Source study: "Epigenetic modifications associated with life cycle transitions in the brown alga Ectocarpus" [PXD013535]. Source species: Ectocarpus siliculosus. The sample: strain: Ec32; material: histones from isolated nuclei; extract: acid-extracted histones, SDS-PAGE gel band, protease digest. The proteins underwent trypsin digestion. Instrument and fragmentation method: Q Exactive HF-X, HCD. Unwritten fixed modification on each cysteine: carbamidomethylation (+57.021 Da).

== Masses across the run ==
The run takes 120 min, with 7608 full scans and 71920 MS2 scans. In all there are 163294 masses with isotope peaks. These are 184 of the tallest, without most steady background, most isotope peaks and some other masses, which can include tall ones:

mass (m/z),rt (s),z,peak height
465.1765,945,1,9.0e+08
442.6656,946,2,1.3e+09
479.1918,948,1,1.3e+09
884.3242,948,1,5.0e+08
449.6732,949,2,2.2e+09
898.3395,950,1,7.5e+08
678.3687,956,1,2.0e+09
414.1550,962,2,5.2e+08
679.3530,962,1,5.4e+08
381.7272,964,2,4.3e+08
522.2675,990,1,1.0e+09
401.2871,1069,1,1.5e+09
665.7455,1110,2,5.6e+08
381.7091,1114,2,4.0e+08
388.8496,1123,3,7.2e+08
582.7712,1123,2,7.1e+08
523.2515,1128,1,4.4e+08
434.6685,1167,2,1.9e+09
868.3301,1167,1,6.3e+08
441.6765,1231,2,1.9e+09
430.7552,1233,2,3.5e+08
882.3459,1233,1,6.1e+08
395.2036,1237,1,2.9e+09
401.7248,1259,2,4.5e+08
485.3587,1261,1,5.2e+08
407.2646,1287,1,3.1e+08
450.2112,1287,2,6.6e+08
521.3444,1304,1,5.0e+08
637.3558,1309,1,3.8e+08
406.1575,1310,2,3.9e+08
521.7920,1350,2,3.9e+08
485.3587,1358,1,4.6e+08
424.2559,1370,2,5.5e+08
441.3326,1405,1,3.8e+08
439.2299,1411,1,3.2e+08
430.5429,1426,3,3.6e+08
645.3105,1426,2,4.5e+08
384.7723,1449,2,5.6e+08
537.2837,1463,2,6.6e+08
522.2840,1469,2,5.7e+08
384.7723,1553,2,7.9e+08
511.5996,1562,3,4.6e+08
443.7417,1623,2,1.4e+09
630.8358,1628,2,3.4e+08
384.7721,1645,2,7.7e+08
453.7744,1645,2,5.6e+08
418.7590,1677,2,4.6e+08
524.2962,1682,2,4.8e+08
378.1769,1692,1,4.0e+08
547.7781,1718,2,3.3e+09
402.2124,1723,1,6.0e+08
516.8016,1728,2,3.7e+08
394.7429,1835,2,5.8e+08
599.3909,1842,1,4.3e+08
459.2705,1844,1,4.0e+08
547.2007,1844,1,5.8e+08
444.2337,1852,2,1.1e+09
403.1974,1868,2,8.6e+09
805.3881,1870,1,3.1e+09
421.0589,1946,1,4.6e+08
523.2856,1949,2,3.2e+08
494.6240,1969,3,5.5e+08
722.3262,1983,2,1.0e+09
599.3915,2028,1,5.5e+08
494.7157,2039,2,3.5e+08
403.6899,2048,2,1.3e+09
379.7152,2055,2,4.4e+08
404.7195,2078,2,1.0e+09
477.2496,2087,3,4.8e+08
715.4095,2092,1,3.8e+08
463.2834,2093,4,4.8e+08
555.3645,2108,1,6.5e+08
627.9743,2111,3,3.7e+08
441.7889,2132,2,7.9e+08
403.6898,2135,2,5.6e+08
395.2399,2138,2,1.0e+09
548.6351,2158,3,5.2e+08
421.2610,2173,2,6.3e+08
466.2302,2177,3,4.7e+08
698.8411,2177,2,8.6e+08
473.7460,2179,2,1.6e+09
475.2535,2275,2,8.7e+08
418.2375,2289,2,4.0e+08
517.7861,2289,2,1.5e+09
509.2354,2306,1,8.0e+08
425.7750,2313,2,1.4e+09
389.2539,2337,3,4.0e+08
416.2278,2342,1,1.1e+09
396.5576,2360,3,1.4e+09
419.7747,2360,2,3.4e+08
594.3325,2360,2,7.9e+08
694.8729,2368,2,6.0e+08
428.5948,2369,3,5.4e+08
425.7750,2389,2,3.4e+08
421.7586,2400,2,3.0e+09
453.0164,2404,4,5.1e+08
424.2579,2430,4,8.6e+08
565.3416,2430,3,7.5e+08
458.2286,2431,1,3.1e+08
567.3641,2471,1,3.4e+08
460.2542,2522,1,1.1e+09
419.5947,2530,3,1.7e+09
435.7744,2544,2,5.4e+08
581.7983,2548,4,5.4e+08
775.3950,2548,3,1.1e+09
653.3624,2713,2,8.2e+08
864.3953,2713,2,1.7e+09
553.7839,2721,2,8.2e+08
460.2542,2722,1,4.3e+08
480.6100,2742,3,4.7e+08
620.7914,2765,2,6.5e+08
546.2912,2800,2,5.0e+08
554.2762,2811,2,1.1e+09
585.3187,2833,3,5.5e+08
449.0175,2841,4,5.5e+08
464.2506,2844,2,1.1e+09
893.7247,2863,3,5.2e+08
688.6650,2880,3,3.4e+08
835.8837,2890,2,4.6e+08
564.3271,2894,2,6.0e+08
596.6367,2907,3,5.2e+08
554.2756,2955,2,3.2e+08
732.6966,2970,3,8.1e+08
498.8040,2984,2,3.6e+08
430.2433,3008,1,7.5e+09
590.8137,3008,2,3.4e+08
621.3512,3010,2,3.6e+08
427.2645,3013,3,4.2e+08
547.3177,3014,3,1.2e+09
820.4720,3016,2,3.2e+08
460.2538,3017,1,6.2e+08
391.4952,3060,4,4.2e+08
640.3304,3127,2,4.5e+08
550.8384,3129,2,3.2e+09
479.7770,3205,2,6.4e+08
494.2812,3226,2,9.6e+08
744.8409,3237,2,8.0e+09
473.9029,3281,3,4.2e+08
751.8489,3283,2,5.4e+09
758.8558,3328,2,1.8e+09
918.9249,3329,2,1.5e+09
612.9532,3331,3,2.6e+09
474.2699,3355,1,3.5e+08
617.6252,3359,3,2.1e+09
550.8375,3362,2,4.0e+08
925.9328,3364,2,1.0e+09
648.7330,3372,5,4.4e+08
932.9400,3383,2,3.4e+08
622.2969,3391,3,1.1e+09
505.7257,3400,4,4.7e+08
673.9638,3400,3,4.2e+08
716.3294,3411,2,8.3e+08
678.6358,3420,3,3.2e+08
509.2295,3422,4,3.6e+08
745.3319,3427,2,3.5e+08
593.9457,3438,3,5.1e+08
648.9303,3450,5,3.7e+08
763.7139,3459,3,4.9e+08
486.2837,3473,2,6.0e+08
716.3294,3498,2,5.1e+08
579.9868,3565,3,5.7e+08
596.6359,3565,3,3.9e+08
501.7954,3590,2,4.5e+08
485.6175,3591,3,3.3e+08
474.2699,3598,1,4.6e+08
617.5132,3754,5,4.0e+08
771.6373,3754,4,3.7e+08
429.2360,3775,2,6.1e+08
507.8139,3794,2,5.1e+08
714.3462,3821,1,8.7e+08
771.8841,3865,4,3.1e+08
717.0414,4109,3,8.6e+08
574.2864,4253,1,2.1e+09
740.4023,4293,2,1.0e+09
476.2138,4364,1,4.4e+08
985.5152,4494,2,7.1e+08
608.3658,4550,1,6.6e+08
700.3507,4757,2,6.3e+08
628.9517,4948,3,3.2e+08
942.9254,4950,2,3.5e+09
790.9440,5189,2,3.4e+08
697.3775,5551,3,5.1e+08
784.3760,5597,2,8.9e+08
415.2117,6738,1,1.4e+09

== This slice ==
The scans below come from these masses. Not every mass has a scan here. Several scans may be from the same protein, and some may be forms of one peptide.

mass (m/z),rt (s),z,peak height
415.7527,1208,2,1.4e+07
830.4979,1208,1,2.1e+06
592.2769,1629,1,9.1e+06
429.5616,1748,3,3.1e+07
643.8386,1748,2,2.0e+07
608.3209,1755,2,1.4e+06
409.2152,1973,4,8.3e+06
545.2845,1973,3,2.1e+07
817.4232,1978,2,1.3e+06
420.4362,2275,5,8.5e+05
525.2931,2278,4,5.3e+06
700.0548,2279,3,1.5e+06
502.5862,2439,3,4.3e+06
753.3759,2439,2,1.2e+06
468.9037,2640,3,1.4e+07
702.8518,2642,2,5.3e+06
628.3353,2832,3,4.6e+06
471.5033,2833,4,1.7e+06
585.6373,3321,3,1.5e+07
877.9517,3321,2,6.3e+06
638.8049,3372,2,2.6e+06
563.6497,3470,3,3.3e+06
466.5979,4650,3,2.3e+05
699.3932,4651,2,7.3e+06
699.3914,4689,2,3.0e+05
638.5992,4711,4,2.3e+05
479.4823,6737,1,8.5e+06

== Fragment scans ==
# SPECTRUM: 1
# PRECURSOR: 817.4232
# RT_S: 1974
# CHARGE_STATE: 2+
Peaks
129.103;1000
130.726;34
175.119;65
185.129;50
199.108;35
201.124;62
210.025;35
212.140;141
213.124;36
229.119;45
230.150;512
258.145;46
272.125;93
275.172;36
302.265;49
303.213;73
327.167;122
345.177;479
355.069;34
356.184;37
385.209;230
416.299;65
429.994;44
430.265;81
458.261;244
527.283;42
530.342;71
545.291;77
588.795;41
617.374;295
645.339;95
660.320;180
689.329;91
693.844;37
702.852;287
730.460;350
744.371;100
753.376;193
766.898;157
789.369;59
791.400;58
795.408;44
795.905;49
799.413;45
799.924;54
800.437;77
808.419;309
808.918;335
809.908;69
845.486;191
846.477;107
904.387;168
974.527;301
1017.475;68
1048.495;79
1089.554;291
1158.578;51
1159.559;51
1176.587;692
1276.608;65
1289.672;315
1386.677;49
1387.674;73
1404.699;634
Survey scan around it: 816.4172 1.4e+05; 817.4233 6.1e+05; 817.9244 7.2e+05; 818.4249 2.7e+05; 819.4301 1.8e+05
Ions assigned:
  303.213 y2
  416.299 y3
  530.342 y4
  617.374 y5
  730.460 y6
  845.486 y7
  974.527 y8
  1089.554 y9
  1176.587 y10
  588.795 y10 2+
  1289.672 y11
  645.339 y11 2+
  1404.699 y12
  702.852 y12 2+
  766.898 y13 2+
  230.150 b2
  345.177 b3
  458.261 b4
  545.291 b5
  660.320 b6
  789.369 b7
  904.387 b8
  1017.475 b9
  744.371 b13 2+
  129.103 y1-H2O
  1158.578 y10-H2O
  1159.559 y10-NH3
  1386.677 y12-H2O
  1387.674 y12-NH3
  693.844 y12-H2O 2+
  212.140 b2-H2O
  213.124 b2-NH3
  327.167 b3-H2O
  527.283 b5-H2O
  430.265 a4
  808.419 precursor-H2O 2+
  808.918 precursor-NH3 2+
  201.124 int LS
  229.119 int DL
Peptide matches:
- TKDLSDEDISNLRK (prob. 99%)
Source protein: Small ribosomal subunit protein uS13c (rps13, D1J733)

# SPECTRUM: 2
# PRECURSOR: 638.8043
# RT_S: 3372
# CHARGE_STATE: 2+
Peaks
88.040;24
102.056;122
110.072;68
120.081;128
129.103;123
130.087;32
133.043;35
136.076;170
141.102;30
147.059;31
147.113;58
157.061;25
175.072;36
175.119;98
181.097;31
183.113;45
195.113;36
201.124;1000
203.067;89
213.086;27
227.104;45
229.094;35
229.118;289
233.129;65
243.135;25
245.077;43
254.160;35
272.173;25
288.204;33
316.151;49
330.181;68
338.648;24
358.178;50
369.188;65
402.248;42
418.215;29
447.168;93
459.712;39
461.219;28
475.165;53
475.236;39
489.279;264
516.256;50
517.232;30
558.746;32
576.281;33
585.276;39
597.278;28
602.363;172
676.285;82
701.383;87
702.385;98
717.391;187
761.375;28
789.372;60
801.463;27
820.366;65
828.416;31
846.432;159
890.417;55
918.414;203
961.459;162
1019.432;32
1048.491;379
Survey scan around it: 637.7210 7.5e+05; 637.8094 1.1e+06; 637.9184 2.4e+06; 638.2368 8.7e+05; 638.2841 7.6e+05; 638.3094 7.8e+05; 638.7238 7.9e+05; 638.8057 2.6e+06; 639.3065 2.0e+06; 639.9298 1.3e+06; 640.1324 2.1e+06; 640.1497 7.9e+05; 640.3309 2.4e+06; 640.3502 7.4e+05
Ions assigned:
  175.119 y1
  288.204 y2
  402.248 y3
  489.279 y4
  602.363 y5
  717.391 y6
  846.432 y7
  961.459 y8
  1048.491 y9
  229.118 b2
  316.151 b3
  828.416 y7-H2O
  88.040 a1
  201.124 a2
  175.072 int SD-CO
  203.067 int SD
  245.077 int DE
  102.056 imm(E)
Peptide matches:
- DLSDEDISNLR (prob. 99%)
Source protein: Small ribosomal subunit protein uS13c (rps13, D1J733)

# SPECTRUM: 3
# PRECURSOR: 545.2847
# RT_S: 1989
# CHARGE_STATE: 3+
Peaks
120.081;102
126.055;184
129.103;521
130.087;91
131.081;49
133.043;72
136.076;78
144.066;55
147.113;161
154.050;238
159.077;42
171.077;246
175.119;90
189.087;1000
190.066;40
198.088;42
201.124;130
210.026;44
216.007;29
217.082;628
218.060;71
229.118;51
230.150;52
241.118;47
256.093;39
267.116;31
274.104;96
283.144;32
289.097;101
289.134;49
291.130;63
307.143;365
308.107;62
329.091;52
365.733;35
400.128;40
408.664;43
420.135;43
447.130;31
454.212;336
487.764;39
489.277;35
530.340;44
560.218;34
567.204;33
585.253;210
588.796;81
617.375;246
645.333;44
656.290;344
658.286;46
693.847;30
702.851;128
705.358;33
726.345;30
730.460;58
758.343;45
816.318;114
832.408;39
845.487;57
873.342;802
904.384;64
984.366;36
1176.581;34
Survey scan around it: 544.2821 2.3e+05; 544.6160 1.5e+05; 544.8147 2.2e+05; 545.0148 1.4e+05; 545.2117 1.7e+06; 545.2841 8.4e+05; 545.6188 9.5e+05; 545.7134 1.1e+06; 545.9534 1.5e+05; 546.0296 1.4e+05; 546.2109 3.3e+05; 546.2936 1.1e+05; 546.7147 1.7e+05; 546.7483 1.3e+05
Same neutral mass as scan 1, in a different charge state and at about the same time. Recurring here: that scan's y4, y5, y6, y7, y10, y10 2+, y11 2+ and y12 2+.
Ions assigned:
  147.113 y1
  530.340 y4
  617.375 y5
  730.460 y6
  365.733 y6 2+
  845.487 y7
  487.764 y8 2+
  1176.581 y10
  588.796 y10 2+
  645.333 y11 2+
  702.851 y12 2+
  230.150 b2
  904.384 b8
  129.103 y1-H2O
  130.087 y1-NH3
  693.847 y12-H2O 2+
Peptide matches:
- TKDLSDEDISNLRK (prob. 90%)
Source protein: Small ribosomal subunit protein uS13c (rps13, D1J733)
Further peaks fit a co-eluting peptide: SEGCAMFCK (2+), giving b2 217.082, b3 274.104, y2 307.143, y3 454.212, y4 585.253, y5 656.290, y6 816.318, y7 873.342

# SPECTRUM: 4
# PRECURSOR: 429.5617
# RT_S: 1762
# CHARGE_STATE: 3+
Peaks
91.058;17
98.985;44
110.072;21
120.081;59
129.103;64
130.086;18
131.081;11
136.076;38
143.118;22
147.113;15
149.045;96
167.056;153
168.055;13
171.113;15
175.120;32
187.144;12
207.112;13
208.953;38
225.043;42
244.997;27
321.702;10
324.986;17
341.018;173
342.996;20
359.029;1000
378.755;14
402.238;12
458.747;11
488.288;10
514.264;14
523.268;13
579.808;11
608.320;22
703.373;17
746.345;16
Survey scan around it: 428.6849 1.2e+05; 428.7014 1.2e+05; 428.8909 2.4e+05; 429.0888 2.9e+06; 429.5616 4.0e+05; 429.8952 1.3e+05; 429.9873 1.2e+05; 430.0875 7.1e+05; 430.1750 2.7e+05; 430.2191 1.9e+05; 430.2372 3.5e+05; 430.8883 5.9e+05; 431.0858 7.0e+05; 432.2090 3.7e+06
Ions assigned:
  175.120 y1
  703.373 y6
  458.747 y8 2+
  523.268 y9 2+
  579.808 y10 2+
  608.320 y11 2+
  514.264 y9-H2O 2+
Peptide matches:
- AGLENVDKEGVR (prob. 90%)
Source protein: Small ribosomal subunit protein uS13c (rps13, D1J733)

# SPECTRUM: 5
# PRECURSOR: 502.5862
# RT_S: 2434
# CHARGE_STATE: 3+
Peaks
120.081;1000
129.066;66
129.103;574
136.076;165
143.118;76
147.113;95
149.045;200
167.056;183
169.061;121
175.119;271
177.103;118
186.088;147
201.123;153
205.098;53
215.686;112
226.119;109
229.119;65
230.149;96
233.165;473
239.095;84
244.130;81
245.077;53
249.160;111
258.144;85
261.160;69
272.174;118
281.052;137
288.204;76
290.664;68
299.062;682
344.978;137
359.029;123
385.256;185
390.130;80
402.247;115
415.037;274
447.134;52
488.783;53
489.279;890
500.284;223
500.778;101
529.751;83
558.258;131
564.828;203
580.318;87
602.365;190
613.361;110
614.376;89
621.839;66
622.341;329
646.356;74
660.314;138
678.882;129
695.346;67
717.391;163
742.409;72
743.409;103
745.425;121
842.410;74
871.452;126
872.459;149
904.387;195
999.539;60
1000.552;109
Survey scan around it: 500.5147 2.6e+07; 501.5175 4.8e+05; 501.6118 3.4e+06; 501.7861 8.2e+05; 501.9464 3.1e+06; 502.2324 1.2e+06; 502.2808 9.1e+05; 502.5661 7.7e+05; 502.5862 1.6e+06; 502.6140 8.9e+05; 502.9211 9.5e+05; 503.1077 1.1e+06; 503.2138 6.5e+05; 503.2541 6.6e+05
Relative to scan 1, the neutral mass is about 128.10 Da lighter. Recurring here: scan 1's b2, b6 and b8. Moved by the same mass: that scan's y2 to 175.119 (y1 here), y3 to 288.204 (y2 here), y4 to 402.247 (y3 here), y5 to 489.279 (y4 here), y6 to 602.365 (y5 here).
Ions assigned:
  175.119 y1
  288.204 y2
  402.247 y3
  489.279 y4
  602.365 y5
  717.391 y6
  230.149 b2
  660.314 b6
  904.387 b8
Peptide matches:
- TKDLSDEDISNLR (prob. 99%)
Source protein: Small ribosomal subunit protein uS13c (rps13, D1J733)
Further peaks fit a co-eluting peptide: FIDKKEEIDLPR (3+), giving b2 261.160, y2 272.174, y3 385.256, y4 500.284, y6 742.409, y7 871.452

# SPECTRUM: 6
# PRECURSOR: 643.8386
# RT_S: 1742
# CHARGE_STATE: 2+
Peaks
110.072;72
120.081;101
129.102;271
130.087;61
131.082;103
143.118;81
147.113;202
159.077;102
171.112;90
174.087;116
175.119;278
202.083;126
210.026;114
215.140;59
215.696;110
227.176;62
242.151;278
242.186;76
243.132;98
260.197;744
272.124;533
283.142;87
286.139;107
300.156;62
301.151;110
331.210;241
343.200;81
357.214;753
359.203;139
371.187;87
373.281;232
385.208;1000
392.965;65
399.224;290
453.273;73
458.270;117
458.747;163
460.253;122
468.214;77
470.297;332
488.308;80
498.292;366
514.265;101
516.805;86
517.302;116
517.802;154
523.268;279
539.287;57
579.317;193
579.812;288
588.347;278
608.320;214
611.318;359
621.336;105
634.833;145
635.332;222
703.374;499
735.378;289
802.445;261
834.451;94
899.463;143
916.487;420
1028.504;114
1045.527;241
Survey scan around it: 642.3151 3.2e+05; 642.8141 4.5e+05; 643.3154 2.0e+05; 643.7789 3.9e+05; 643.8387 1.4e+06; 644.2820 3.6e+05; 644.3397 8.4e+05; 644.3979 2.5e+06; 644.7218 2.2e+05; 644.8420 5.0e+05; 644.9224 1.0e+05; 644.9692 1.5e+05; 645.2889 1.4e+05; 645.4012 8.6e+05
The same neutral mass as scan 4, in a different charge state and at about the same time. The peaks in common include scan 4's y1, y6, y8 2+, y9 2+, y10 2+ and y11 2+.
Ions assigned:
  175.119 y1
  331.210 y3
  460.253 y4
  588.347 y5
  703.374 y6
  802.445 y7
  916.487 y8
  458.747 y8 2+
  1045.527 y9
  523.268 y9 2+
  579.812 y10 2+
  608.320 y11 2+
  242.151 b3
  899.463 y8-NH3
  1028.504 y9-NH3
  514.265 y9-H2O 2+
  468.214 b5-NH3
  634.833 precursor-H2O 2+
  635.332 precursor-NH3 2+
  286.139 int EGV
  300.156 int GLE
  343.200 int VDK
Peptide matches:
- AGLENVDKEGVR (prob. 99%)
Source protein: Small ribosomal subunit protein uS13c (rps13, D1J733)

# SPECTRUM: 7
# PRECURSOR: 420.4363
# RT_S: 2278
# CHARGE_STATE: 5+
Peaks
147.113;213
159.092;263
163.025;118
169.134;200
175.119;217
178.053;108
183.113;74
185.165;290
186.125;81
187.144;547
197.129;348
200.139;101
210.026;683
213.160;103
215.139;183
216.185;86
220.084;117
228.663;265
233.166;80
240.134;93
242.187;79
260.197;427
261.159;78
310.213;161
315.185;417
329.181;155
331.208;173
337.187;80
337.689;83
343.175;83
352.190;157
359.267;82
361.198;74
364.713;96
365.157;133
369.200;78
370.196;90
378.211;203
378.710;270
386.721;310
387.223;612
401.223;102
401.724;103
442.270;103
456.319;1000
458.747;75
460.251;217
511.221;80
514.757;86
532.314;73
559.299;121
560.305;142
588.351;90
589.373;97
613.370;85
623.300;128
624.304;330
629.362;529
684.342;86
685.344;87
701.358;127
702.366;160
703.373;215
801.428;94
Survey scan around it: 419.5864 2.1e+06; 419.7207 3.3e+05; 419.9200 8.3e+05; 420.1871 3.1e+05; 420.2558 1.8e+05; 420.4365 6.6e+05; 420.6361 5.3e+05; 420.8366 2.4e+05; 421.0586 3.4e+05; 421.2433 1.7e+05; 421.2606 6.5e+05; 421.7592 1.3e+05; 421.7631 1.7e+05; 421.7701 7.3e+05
Relative to scan 4, this peptide measures about 811.48 Da heavier. Shared peaks include scan 4's y1, y6 and y8 2+.
Ions assigned:
  175.119 y1
  331.208 y3
  460.251 y4
  588.351 y5
  703.373 y6
  352.190 y6 2+
  401.724 y7 2+
  458.747 y8 2+
  200.139 b2
  329.181 b3
  442.270 b4
  514.757 y9-NH3 2+
  183.113 b2-NH3
Peptide matches:
- AKEILEKAGLENVDKEGVR (prob. 90%)
Source protein: Small ribosomal subunit protein uS13c (rps13, D1J733)

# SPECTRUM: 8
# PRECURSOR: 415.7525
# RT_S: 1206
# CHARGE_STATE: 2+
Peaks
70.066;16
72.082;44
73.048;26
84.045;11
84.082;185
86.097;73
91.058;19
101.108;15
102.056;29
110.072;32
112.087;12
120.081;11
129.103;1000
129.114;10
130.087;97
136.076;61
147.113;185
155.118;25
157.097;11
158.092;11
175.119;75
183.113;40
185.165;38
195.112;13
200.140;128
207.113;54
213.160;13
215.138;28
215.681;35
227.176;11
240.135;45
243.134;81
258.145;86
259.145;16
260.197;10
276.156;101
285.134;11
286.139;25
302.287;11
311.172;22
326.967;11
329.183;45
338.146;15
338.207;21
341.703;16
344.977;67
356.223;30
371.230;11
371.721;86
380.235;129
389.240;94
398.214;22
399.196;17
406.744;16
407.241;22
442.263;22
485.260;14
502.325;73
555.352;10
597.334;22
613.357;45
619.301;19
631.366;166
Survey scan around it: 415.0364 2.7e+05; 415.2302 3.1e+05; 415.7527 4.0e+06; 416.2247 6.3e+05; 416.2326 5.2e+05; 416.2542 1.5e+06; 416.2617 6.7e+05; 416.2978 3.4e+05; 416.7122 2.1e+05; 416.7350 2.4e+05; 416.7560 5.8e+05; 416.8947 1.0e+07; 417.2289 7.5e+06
Against scan 7, the neutral mass is about 1267.65 Da lighter. The peaks in common include scan 7's b2, b3 and b4.
Ions assigned:
  147.113 y1
  276.156 y2
  389.240 y3
  502.325 y4
  631.366 y5
  380.235 y6 2+
  200.140 b2
  329.183 b3
  442.263 b4
  555.352 b5
  129.103 y1-H2O
  130.087 y1-NH3
  258.145 y2-H2O
  371.230 y3-H2O
  613.357 y5-H2O
  371.721 y6-NH3 2+
  183.113 b2-NH3
  311.172 b3-H2O
  406.744 precursor-H2O 2+
  407.241 precursor-NH3 2+
  485.260 int EILE
  84.045 imm(E-H2O)
  84.082 imm(K-NH3)
  86.097 imm(L/I)
  101.108 imm(K)
  102.056 imm(E)
Peptide matches:
- AKEILEK (prob. 85%)
- AKELLEK (prob. 15%)
Source protein: Small ribosomal subunit protein uS13c (rps13, D1J733)

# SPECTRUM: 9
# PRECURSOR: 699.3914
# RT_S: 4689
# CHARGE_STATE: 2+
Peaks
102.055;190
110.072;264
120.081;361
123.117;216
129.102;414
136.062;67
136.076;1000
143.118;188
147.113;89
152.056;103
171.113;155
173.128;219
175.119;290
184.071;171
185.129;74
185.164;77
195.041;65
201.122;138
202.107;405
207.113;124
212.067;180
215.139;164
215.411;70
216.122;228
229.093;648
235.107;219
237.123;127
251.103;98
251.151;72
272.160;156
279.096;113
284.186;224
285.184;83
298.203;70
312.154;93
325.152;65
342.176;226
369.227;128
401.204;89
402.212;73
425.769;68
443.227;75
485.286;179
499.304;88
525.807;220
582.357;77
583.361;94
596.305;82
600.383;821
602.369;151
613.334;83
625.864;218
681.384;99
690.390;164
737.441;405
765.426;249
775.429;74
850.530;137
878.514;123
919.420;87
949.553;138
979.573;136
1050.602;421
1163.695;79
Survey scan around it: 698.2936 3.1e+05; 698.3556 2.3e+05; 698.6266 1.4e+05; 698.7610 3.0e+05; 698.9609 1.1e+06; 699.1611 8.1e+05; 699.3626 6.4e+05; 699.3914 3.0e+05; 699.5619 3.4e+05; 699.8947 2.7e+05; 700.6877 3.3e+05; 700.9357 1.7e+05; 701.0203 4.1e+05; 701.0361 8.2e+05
Ions assigned:
  175.119 y1
  602.369 y6
  765.426 y7
  878.514 y8
  949.553 y9
  1050.602 y10
  525.807 y10 2+
  1163.695 y11
  582.357 y11 2+
  235.107 b2
  207.113 a2
  690.390 precursor-H2O 2+
  136.076 imm(Y)
Peptide matches:
- YALTAIYGIGLSR (prob. 99%)
Source protein: Small ribosomal subunit protein uS13c (rps13, D1J733)

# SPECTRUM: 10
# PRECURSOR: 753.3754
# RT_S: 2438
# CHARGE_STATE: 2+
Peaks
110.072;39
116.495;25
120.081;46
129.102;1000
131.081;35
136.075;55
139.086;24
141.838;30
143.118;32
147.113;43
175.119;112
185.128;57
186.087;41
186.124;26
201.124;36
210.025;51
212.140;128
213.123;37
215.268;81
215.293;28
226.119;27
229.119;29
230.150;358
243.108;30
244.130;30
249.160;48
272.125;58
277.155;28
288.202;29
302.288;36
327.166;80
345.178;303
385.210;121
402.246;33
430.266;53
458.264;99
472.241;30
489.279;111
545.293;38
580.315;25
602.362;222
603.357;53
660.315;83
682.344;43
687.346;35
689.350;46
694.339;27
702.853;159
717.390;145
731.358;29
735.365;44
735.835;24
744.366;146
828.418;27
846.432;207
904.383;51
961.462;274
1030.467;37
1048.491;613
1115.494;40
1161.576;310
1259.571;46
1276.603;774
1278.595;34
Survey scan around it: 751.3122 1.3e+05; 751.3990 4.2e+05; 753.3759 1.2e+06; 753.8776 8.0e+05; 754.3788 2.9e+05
Same neutral mass as scan 5, at another charge and at about the same time. Recurring here: scan 5's b6, b8, y1, y2, y3, y4, y5 and y6.
Ions assigned:
  175.119 y1
  288.202 y2
  402.246 y3
  489.279 y4
  602.362 y5
  717.390 y6
  846.432 y7
  961.462 y8
  1048.491 y9
  1161.576 y10
  1276.603 y11
  702.853 y12 2+
  230.150 b2
  345.178 b3
  458.264 b4
  545.293 b5
  660.315 b6
  904.383 b8
  828.418 y7-H2O
  1259.571 y11-NH3
  694.339 y12-NH3 2+
  212.140 b2-H2O
  213.123 b2-NH3
  327.166 b3-H2O
  430.266 a4
  744.366 precursor-H2O 2+
  201.124 int LS
  229.119 int DL
  244.130 int KD
Peptide matches:
- TKDLSDEDISNLR (prob. 99%)
Source protein: Small ribosomal subunit protein uS13c (rps13, D1J733)

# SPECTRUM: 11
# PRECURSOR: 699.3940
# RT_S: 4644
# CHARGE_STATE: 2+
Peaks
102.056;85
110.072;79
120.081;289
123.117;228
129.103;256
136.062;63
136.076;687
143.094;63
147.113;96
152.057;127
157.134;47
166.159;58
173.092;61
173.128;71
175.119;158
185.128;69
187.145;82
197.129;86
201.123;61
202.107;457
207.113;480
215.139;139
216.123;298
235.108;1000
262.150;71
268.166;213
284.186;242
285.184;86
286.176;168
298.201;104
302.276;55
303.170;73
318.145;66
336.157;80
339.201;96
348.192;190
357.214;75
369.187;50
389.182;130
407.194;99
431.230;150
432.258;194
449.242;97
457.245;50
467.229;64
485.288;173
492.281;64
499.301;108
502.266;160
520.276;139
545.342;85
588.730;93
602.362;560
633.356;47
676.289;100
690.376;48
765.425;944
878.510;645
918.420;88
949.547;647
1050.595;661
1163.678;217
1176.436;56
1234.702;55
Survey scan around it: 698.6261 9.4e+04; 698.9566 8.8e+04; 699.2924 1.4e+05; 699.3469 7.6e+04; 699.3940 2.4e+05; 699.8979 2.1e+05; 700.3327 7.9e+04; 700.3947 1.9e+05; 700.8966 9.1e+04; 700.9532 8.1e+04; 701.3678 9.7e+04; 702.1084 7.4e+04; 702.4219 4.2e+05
The same precursor as scan 9. Shared peaks include scan 9's b2, y1, y6, y7, y8, y9, y10 and y11.
Ions assigned:
  175.119 y1
  262.150 y2
  432.258 y4
  545.342 y5
  602.362 y6
  765.425 y7
  878.510 y8
  949.547 y9
  1050.595 y10
  1163.678 y11
  235.108 b2
  348.192 b3
  449.242 b4
  520.276 b5
  633.356 b6
  431.230 b4-H2O
  502.266 b5-H2O
  207.113 a2
  492.281 a5
  157.134 int AL-CO
  173.092 int TA
  173.128 int LS-CO
  185.128 int AL
  187.145 int LT-CO
  197.129 int LT-H2O
  201.123 int LS
  215.139 int LT
  268.166 int ALT-H2O
  286.176 int ALT
  357.214 int ALTA
  136.076 imm(Y)
Peptide matches:
- YALTAIYGIGLSR (prob. 99%)
Source protein: Small ribosomal subunit protein uS13c (rps13, D1J733)

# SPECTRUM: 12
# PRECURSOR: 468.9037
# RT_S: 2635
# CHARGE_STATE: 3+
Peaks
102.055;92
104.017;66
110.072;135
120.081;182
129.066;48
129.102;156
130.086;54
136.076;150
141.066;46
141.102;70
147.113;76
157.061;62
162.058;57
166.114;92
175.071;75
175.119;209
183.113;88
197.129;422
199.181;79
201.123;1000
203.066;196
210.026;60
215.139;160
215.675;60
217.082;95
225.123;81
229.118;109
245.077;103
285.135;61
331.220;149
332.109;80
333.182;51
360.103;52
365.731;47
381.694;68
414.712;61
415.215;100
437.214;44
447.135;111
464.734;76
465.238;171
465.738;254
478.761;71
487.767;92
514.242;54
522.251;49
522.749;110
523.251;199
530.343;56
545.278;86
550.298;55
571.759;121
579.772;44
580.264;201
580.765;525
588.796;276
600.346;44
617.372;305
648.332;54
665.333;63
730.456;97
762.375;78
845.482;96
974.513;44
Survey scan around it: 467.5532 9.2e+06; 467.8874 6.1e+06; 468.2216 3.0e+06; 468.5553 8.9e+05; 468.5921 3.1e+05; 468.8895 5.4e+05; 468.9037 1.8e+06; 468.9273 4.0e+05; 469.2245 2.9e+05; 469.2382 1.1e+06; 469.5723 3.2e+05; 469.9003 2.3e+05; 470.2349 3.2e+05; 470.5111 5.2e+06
Against scan 2, the neutral mass is about 128.10 Da heavier. Recurring here: scan 2's b2. Moved by the same mass: that scan's y3 to 530.343 (y4 here), y4 to 617.372 (y5 here), y5 to 730.456 (y6 here), y6 to 845.482 (y7 here).
Ions assigned:
  147.113 y1
  530.343 y4
  617.372 y5
  730.456 y6
  365.731 y6 2+
  845.482 y7
  487.767 y8 2+
  545.278 y9 2+
  588.796 y10 2+
  229.118 b2
  129.102 y1-H2O
  130.086 y1-NH3
  600.346 y5-NH3
  478.761 y8-H2O 2+
  201.123 a2
  332.109 int SDE
  360.103 int DED
  447.135 int SDED
  102.055 imm(E)
Peptide matches:
- DLSDEDISNLRK (prob. 99%)
Source protein: Small ribosomal subunit protein uS13c (rps13, D1J733)

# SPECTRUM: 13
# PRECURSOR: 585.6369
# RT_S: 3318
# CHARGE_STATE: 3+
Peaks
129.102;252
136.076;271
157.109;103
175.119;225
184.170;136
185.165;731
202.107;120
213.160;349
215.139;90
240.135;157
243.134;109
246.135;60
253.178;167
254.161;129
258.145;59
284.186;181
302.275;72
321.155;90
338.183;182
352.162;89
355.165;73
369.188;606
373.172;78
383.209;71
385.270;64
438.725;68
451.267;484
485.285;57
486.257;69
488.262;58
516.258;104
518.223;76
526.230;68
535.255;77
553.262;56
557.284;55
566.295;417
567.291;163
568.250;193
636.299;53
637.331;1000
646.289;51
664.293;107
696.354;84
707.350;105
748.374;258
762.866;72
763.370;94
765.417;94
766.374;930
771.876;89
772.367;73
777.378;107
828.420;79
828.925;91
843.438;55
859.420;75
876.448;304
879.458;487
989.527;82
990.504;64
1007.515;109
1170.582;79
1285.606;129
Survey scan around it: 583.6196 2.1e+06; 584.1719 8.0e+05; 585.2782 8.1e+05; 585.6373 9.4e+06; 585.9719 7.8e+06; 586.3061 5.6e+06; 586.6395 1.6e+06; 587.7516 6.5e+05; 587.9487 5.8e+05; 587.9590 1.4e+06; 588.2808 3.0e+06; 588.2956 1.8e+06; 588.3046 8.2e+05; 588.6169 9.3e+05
Ions assigned:
  175.119 y1
  338.183 y2
  451.267 y3
  566.295 y4
  637.331 y5
  766.374 y6
  879.458 y7
  1007.515 y8
  1170.582 y9
  1285.606 y10
  707.350 y11 2+
  771.876 y12 2+
  828.420 y13 2+
  213.160 b2
  876.448 b7
  438.725 b7 2+
  989.527 b8
  157.109 y1-H2O
  321.155 y2-NH3
  762.866 y12-H2O 2+
  763.370 y12-NH3 2+
  859.420 b7-NH3
  185.165 a2
  215.139 int LE-CO
  240.135 int EK-H2O
  243.134 int LE
  258.145 int EK
  373.172 int EKD
  486.257 int LEKD
  535.255 int KDYQ
  136.076 imm(Y)
  828.925 y13 2+ isotope
Peptide matches:
- VLEKDYQLEADLYR (prob. 99%)
Source protein: Small ribosomal subunit protein uS13c (rps13, D1J733)

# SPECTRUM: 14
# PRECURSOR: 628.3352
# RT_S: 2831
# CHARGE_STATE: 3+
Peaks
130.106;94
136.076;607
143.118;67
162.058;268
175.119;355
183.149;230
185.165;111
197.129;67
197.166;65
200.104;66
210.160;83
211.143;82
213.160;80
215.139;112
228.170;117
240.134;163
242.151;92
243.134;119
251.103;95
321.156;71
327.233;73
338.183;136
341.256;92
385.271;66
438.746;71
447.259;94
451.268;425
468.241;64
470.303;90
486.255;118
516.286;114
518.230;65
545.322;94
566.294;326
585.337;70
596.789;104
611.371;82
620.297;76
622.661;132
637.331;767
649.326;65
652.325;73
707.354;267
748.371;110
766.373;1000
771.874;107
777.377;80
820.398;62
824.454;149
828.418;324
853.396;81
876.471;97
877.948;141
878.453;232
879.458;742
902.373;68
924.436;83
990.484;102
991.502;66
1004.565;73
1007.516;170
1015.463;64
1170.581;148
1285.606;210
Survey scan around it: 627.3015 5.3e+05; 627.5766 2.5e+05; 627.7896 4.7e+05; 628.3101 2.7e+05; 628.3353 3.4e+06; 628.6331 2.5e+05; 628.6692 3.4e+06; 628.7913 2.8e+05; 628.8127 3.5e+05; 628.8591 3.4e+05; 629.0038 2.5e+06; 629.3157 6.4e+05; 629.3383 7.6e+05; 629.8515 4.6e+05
Compared with scan 13, this peptide measures about 128.09 Da heavier. Recurring here: scan 13's y6, y7, y8, y9, y10, y11 2+, y12 2+ and y13 2+. Moved by the same mass: scan 13's b2 to 341.256 (b3 here).
Ions assigned:
  175.119 y1
  338.183 y2
  451.268 y3
  566.294 y4
  637.331 y5
  766.373 y6
  879.458 y7
  1007.516 y8
  1170.581 y9
  1285.606 y10
  707.354 y11 2+
  771.874 y12 2+
  828.418 y13 2+
  877.948 y14 2+
  228.170 b2
  341.256 b3
  470.303 b4
  438.746 b7 2+
  321.156 y2-NH3
  990.484 y8-NH3
  210.160 b2-H2O
  211.143 b2-NH3
  622.661 precursor-NH3 3+
  185.165 int VL-CO
  213.160 int VL
  215.139 int LE-CO
  242.151 int QL
  243.134 int LE
  486.255 int LEKD
  136.076 imm(Y)
  878.453 y14 2+ isotope
Peptide matches:
- KVLEKDYQLEADLYR (prob. 99%)
Source protein: Small ribosomal subunit protein uS13c (rps13, D1J733)

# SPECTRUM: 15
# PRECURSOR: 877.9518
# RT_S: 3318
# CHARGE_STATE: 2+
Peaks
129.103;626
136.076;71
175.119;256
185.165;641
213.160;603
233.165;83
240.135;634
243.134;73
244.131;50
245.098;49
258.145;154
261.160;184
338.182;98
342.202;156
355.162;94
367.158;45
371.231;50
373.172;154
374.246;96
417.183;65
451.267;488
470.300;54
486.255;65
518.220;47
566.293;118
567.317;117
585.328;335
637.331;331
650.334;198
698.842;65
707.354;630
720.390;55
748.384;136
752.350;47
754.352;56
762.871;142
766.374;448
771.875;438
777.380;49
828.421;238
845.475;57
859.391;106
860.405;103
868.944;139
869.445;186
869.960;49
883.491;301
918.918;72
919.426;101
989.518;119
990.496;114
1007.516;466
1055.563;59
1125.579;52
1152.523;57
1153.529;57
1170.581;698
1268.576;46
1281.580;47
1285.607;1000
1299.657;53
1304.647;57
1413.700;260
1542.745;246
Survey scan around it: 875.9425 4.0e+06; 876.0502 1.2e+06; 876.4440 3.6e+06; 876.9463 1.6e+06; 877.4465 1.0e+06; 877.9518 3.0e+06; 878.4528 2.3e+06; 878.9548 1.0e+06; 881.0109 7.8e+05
The same neutral mass as scan 13, in a different charge state and at about the same time. Recurring here: that scan's y5, y6, y8, y9, y10, y11 2+, y12 2+ and y13 2+.
Ions assigned:
  175.119 y1
  338.182 y2
  451.267 y3
  566.293 y4
  637.331 y5
  766.374 y6
  1007.516 y8
  1170.581 y9
  1285.607 y10
  1413.700 y11
  707.354 y11 2+
  1542.745 y12
  771.875 y12 2+
  828.421 y13 2+
  213.160 b2
  342.202 b3
  470.300 b4
  585.328 b5
  748.384 b6
  1304.647 b11
  990.496 y8-NH3
  1268.576 y10-NH3
  698.842 y11-NH3 2+
  762.871 y12-H2O 2+
  567.317 b5-H2O
  185.165 a2
  720.390 a6
  868.944 precursor-H2O 2+
  869.445 precursor-NH3 2+
  240.135 int EK-H2O
  243.134 int LE
  244.131 int KD
  258.145 int EK
  355.162 int EKD-H2O
  371.231 int LEK
  373.172 int EKD
  486.255 int LEKD
  136.076 imm(Y)
Peptide matches:
- VLEKDYQLEADLYR (prob. 99%)
Source protein: Small ribosomal subunit protein uS13c (rps13, D1J733)

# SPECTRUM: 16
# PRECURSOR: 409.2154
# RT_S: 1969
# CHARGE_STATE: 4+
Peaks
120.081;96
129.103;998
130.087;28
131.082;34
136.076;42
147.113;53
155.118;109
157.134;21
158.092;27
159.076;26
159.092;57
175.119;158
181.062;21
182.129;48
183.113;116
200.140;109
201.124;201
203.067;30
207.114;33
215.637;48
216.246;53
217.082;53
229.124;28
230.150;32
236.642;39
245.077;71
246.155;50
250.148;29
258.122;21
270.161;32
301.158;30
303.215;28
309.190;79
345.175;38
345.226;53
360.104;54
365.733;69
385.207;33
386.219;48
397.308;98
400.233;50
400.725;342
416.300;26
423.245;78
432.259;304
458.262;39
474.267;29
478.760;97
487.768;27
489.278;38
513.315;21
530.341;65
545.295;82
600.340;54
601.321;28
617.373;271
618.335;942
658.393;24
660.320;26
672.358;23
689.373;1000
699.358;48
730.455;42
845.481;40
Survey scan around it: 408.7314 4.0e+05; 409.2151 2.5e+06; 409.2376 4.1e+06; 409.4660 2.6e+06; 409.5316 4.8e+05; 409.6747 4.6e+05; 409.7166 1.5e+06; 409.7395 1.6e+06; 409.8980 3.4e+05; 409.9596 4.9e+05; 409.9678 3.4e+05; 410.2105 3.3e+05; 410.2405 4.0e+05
Same neutral mass as scan 3, in a different charge state and at about the same time. Recurring here: scan 3's b2, y1, y4, y5, y6, y6 2+, y7 and y8 2+.
Ions assigned:
  147.113 y1
  303.215 y2
  416.300 y3
  530.341 y4
  617.373 y5
  309.190 y5 2+
  730.455 y6
  365.733 y6 2+
  845.481 y7
  423.245 y7 2+
  487.768 y8 2+
  230.150 b2
  345.175 b3
  458.262 b4
  545.295 b5
  660.320 b6
  129.103 y1-H2O
  130.087 y1-NH3
  200.140 y3-NH3 2+
  513.315 y4-NH3
  600.340 y5-NH3
  478.760 y8-H2O 2+
Peptide matches:
- TKDLSDEDISNLRK (prob. 99%)
Source protein: Small ribosomal subunit protein uS13c (rps13, D1J733)

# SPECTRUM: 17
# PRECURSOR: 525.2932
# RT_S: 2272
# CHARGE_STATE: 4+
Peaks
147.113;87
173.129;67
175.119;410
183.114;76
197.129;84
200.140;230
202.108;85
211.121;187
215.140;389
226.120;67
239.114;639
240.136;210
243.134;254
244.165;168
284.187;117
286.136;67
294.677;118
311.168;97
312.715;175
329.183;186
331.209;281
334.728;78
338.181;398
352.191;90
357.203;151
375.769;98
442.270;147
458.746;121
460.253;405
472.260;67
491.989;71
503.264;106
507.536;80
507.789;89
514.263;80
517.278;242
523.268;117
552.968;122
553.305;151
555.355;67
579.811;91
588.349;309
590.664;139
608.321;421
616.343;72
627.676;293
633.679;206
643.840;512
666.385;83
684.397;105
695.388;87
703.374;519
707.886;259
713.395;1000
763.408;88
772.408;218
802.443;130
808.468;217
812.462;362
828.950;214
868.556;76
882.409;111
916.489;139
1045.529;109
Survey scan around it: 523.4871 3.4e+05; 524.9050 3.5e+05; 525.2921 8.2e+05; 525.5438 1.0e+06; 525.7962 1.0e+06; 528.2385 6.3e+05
The same neutral mass as scan 7, in a different charge state and at about the same time. The peaks in common include scan 7's b4, y1, y3, y4, y5, y6, y6 2+ and y8 2+.
Ions assigned:
  175.119 y1
  331.209 y3
  460.253 y4
  588.349 y5
  294.677 y5 2+
  703.374 y6
  352.191 y6 2+
  802.443 y7
  916.489 y8
  458.746 y8 2+
  1045.529 y9
  523.268 y9 2+
  579.811 y10 2+
  608.321 y11 2+
  643.840 y12 2+
  707.886 y13 2+
  472.260 y13 3+
  772.408 y14 2+
  828.950 y15 2+
  552.968 y15 3+
  590.664 y16 3+
  633.679 y17 3+
  507.536 y18 4+
  200.140 b2
  329.183 b3
  442.270 b4
  555.355 b5
  684.397 b6
  514.263 y9-H2O 2+
  763.408 y14-H2O 2+
  183.114 b2-NH3
  311.168 b3-H2O
  666.385 b6-H2O
  215.140 int EI-CO
  243.134 int EI
  507.789 y18 4+ isotope
  553.305 y15 3+ isotope
Peptide matches:
- AKEILEKAGLENVDKEGVR (prob. 99%)
Source protein: Small ribosomal subunit protein uS13c (rps13, D1J733)

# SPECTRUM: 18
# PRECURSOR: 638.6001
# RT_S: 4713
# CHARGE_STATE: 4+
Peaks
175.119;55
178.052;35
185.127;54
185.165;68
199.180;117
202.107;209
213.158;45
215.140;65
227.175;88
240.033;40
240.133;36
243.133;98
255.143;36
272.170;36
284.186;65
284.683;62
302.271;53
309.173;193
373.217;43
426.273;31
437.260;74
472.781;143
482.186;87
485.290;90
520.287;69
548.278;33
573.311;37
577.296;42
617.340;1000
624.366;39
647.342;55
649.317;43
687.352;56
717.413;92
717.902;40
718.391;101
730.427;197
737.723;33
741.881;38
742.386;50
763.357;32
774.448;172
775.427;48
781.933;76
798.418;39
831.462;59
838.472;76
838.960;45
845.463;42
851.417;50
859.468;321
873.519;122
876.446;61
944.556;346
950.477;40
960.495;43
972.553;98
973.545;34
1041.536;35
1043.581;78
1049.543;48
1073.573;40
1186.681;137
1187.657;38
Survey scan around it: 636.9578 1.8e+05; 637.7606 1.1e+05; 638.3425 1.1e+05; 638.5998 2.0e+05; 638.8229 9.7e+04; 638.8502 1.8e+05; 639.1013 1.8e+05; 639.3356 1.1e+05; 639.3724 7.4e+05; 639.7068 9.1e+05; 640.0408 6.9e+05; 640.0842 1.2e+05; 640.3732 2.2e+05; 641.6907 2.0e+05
Ions assigned:
  624.366 y10 2+
  717.413 y12 2+
  781.933 y13 2+
  838.472 y14 2+
  1041.536 y17 2+
  213.158 b2
  876.446 b7
  617.340 b15 3+
  185.165 a2
Peptide matches:
- VLEKDYQLEADLYRLTNLNIK (prob. 90%)
Source protein: Small ribosomal subunit protein uS13c (rps13, D1J733)
Further peaks fit a co-eluting peptide: LIGKGTGFVAIEIPFTPR (3+), giving y1 175.119, b2 227.175, y2 272.170, y3 373.217, y4 520.287, y6 730.427, b8 774.448, y7 859.468, b9 873.519, b10 944.556, y8 972.553, y9 1043.581, b12 1186.681

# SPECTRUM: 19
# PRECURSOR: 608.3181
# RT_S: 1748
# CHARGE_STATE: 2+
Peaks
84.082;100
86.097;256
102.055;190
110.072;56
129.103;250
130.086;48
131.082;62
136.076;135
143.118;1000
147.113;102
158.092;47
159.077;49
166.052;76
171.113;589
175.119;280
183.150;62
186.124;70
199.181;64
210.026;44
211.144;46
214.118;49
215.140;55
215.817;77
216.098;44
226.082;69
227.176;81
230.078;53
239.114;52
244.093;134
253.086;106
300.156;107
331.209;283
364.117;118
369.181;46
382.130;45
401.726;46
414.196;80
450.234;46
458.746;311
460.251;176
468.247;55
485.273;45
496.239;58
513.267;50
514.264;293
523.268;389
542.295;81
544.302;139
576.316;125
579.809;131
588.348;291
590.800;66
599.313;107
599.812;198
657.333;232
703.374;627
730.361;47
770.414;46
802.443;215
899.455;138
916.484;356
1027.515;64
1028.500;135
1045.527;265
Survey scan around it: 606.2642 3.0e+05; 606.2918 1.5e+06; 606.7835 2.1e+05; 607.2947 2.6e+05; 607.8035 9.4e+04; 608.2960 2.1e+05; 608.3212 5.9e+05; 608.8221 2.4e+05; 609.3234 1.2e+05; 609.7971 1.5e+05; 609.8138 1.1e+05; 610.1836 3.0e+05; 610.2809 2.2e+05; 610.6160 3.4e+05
Compared with scan 6, the neutral mass is about 71.04 Da lighter. Recurring here: scan 6's y5, y6, y7, y8, y8 2+, y9, y9 2+ and y10 2+. Moved by the same mass: scan 6's b3 to 171.113 (b2 here).
Ions assigned:
  175.119 y1
  331.209 y3
  460.251 y4
  588.348 y5
  703.374 y6
  802.443 y7
  401.726 y7 2+
  916.484 y8
  458.746 y8 2+
  1045.527 y9
  523.268 y9 2+
  579.809 y10 2+
  171.113 b2
  300.156 b3
  414.196 b4
  513.267 b5
  158.092 y1-NH3
  899.455 y8-NH3
  450.234 y8-NH3 2+
  1027.515 y9-H2O
  1028.500 y9-NH3
  514.264 y9-H2O 2+
  496.239 b5-NH3
  143.118 a2
  485.273 a5
  599.313 precursor-H2O 2+
  599.812 precursor-NH3 2+
  186.124 int NV-CO
  214.118 int NV
  216.098 int EN-CO
  226.082 int EN-H2O
  244.093 int EN
  84.082 imm(K-NH3)
  86.097 imm(L/I)
  102.055 imm(E)
Peptide matches:
- GLENVDKEGVR (prob. 99%)
Source protein: Small ribosomal subunit protein uS13c (rps13, D1J733)

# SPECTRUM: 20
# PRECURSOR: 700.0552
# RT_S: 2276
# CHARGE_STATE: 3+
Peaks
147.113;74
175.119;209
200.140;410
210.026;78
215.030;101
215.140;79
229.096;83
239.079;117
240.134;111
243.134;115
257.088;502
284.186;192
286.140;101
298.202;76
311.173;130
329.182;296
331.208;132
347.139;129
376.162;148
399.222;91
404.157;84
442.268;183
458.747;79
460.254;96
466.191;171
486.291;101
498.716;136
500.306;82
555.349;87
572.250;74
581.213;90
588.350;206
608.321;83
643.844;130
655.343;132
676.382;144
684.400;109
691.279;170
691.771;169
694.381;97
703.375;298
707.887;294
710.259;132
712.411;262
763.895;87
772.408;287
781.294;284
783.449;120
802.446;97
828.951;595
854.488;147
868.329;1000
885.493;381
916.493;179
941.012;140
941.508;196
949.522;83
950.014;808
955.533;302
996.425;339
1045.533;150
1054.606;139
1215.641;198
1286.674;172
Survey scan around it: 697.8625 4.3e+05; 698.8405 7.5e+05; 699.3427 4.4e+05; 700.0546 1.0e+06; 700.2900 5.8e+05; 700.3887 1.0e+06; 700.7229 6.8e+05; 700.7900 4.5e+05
Same neutral mass as scan 17, at another charge and at about the same time. The peaks in common include scan 17's y8, y8 2+, y9, y11 2+, y12 2+, y13 2+, y14 2+ and y15 2+.
Ions assigned:
  175.119 y1
  331.208 y3
  460.254 y4
  588.350 y5
  703.375 y6
  802.446 y7
  916.493 y8
  458.747 y8 2+
  1045.533 y9
  1215.641 y11
  608.321 y11 2+
  1286.674 y12
  643.844 y12 2+
  707.887 y13 2+
  772.408 y14 2+
  828.951 y15 2+
  885.493 y16 2+
  950.014 y17 2+
  676.382 y18 3+
  200.140 b2
  329.182 b3
  442.268 b4
  555.349 b5
  684.400 b6
  763.895 y14-NH3 2+
  941.012 y17-H2O 2+
  941.508 y17-NH3 2+
  311.173 b3-H2O
  694.381 precursor-NH3 3+
  215.140 int EI-CO
  243.134 int EI
  286.140 int EGV
Peptide matches:
- AKEILEKAGLENVDKEGVR (prob. 99%)
Source protein: Small ribosomal subunit protein uS13c (rps13, D1J733)

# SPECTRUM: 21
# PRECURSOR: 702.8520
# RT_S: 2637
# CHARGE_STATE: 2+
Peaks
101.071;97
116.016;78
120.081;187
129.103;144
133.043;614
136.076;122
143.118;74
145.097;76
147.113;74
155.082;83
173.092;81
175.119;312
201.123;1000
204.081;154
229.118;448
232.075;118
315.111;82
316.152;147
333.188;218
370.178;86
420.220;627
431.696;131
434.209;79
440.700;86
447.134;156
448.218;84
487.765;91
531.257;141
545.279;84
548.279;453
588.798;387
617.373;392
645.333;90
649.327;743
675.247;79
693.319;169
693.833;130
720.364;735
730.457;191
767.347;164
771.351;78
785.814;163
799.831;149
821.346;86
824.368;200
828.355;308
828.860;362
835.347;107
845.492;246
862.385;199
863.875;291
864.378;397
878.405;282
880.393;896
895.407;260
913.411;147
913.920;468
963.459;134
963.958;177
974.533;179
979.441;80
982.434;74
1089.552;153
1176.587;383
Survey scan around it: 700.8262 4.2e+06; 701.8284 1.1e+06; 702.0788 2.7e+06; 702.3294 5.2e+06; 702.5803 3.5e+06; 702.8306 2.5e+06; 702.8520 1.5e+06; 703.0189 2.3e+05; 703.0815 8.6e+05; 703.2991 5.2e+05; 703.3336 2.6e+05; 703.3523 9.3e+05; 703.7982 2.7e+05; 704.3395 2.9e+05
The same neutral mass as scan 12, at another charge and at about the same time. Recurring here: that scan's b2, y1, y5, y6, y7, y8 2+, y9 2+ and y10 2+.
Ions assigned:
  147.113 y1
  617.373 y5
  730.457 y6
  845.492 y7
  974.533 y8
  487.765 y8 2+
  1089.552 y9
  545.279 y9 2+
  1176.587 y10
  588.798 y10 2+
  645.333 y11 2+
  229.118 b2
  316.152 b3
  675.247 b6
  129.103 y1-H2O
  201.123 a2
  447.134 int SDED
Peptide matches:
- DLSDEDISNLRK (prob. 99%)
Source protein: Small ribosomal subunit protein uS13c (rps13, D1J733)

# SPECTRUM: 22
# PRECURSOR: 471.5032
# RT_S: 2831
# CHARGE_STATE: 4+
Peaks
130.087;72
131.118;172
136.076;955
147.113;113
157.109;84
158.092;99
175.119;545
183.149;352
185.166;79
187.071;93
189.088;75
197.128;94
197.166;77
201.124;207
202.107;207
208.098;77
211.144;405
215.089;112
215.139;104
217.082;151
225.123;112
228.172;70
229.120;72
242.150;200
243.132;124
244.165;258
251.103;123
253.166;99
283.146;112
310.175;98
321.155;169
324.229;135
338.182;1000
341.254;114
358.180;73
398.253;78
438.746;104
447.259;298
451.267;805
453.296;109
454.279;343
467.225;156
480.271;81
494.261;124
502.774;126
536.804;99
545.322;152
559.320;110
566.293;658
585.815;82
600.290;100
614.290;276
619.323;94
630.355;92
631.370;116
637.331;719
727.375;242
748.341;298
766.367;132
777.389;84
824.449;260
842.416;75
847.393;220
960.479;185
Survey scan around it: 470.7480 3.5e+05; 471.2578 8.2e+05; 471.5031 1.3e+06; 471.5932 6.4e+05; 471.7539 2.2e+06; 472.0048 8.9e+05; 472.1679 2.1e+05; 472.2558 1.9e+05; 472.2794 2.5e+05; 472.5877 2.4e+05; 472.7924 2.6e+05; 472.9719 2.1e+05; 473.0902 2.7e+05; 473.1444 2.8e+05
The same neutral mass as scan 14, at another charge and at about the same time. The peaks in common include that scan's b3, b7 2+, y1, y2, y3, y4, y5 and y6.
Ions assigned:
  175.119 y1
  338.182 y2
  451.267 y3
  566.293 y4
  637.331 y5
  766.367 y6
  228.172 b2
  341.254 b3
  438.746 b7 2+
  502.774 b8 2+
  559.320 b9 2+
  157.109 y1-H2O
  158.092 y1-NH3
  321.155 y2-NH3
  619.323 y5-H2O
  211.144 b2-NH3
  324.229 b3-NH3
  494.261 b8-NH3 2+
  187.071 int AD
  201.124 int DL-CO
  229.120 int DL
  242.150 int QL
  136.076 imm(Y)
Peptide matches:
- KVLEKDYQLEADLYR (prob. 99%)
Source protein: Small ribosomal subunit protein uS13c (rps13, D1J733)

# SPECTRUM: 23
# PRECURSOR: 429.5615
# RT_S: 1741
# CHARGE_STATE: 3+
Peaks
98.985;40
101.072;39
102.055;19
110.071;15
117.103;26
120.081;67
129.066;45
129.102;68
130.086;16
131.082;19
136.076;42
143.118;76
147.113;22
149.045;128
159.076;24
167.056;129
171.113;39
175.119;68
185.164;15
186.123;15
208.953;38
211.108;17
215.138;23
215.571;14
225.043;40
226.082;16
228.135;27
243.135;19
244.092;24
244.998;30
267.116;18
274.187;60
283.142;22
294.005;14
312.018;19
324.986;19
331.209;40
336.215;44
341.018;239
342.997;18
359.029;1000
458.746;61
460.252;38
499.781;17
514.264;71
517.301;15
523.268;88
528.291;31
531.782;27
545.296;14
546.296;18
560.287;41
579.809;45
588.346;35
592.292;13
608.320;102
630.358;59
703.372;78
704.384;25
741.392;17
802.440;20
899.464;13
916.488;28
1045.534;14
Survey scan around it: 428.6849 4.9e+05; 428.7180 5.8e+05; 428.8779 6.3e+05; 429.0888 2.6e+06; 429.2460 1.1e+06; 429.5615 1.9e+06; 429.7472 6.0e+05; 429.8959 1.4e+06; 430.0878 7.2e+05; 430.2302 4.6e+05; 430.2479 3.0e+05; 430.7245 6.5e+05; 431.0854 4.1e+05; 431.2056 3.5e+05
Same neutral mass as scan 6, in a different charge state and at about the same time. The peaks in common include that scan's y6, y7, y8, y8 2+, y9, y9 2+, y10 2+ and y11 2+.
Ions assigned:
  175.119 y1
  274.187 y2
  331.209 y3
  460.252 y4
  588.346 y5
  703.372 y6
  802.440 y7
  916.488 y8
  458.746 y8 2+
  1045.534 y9
  523.268 y9 2+
  579.809 y10 2+
  608.320 y11 2+
  129.066 b2
  899.464 y8-NH3
  514.264 y9-H2O 2+
  101.072 a2
  102.055 imm(E)
Peptide matches:
- AGLENVDKEGVR (prob. 99%)
Source protein: Small ribosomal subunit protein uS13c (rps13, D1J733)

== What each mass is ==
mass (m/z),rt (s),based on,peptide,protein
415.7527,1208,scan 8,AKEILEK,rps13
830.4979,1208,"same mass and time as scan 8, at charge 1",AKEILEK,rps13
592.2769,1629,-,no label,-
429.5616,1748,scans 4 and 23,AGLENVDKEGVR,rps13
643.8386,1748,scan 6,AGLENVDKEGVR,rps13
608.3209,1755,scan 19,GLENVDKEGVR,rps13
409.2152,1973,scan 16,TKDLSDEDISNLRK,rps13
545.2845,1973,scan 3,TKDLSDEDISNLRK,rps13
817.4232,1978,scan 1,TKDLSDEDISNLRK,rps13
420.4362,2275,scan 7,AKEILEKAGLENVDKEGVR,rps13
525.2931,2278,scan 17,AKEILEKAGLENVDKEGVR,rps13
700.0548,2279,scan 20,AKEILEKAGLENVDKEGVR,rps13
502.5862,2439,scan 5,TKDLSDEDISNLR,rps13
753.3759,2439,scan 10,TKDLSDEDISNLR,rps13
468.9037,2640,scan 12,DLSDEDISNLRK,rps13
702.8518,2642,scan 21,DLSDEDISNLRK,rps13
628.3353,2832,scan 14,KVLEKDYQLEADLYR,rps13
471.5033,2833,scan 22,KVLEKDYQLEADLYR,rps13
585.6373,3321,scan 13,VLEKDYQLEADLYR,rps13
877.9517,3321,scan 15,VLEKDYQLEADLYR,rps13
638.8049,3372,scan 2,DLSDEDISNLR,rps13
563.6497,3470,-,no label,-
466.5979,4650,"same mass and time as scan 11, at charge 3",YALTAIYGIGLSR,rps13
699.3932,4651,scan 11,YALTAIYGIGLSR,rps13
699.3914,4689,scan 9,YALTAIYGIGLSR,rps13
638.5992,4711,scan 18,VLEKDYQLEADLYRLTNLNIK,rps13
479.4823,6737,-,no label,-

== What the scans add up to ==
- Scans 1, 2, 3, 4, 5, 6, 7, 8, 9, 10, 11, 12, 13, 14, 15, 16, 17, 18, 19, 20, 21, 22 and 23: 12 peptides of Small ribosomal subunit protein uS13c (rps13, D1J733). These scans cover residues 17-83 of its 126 residues.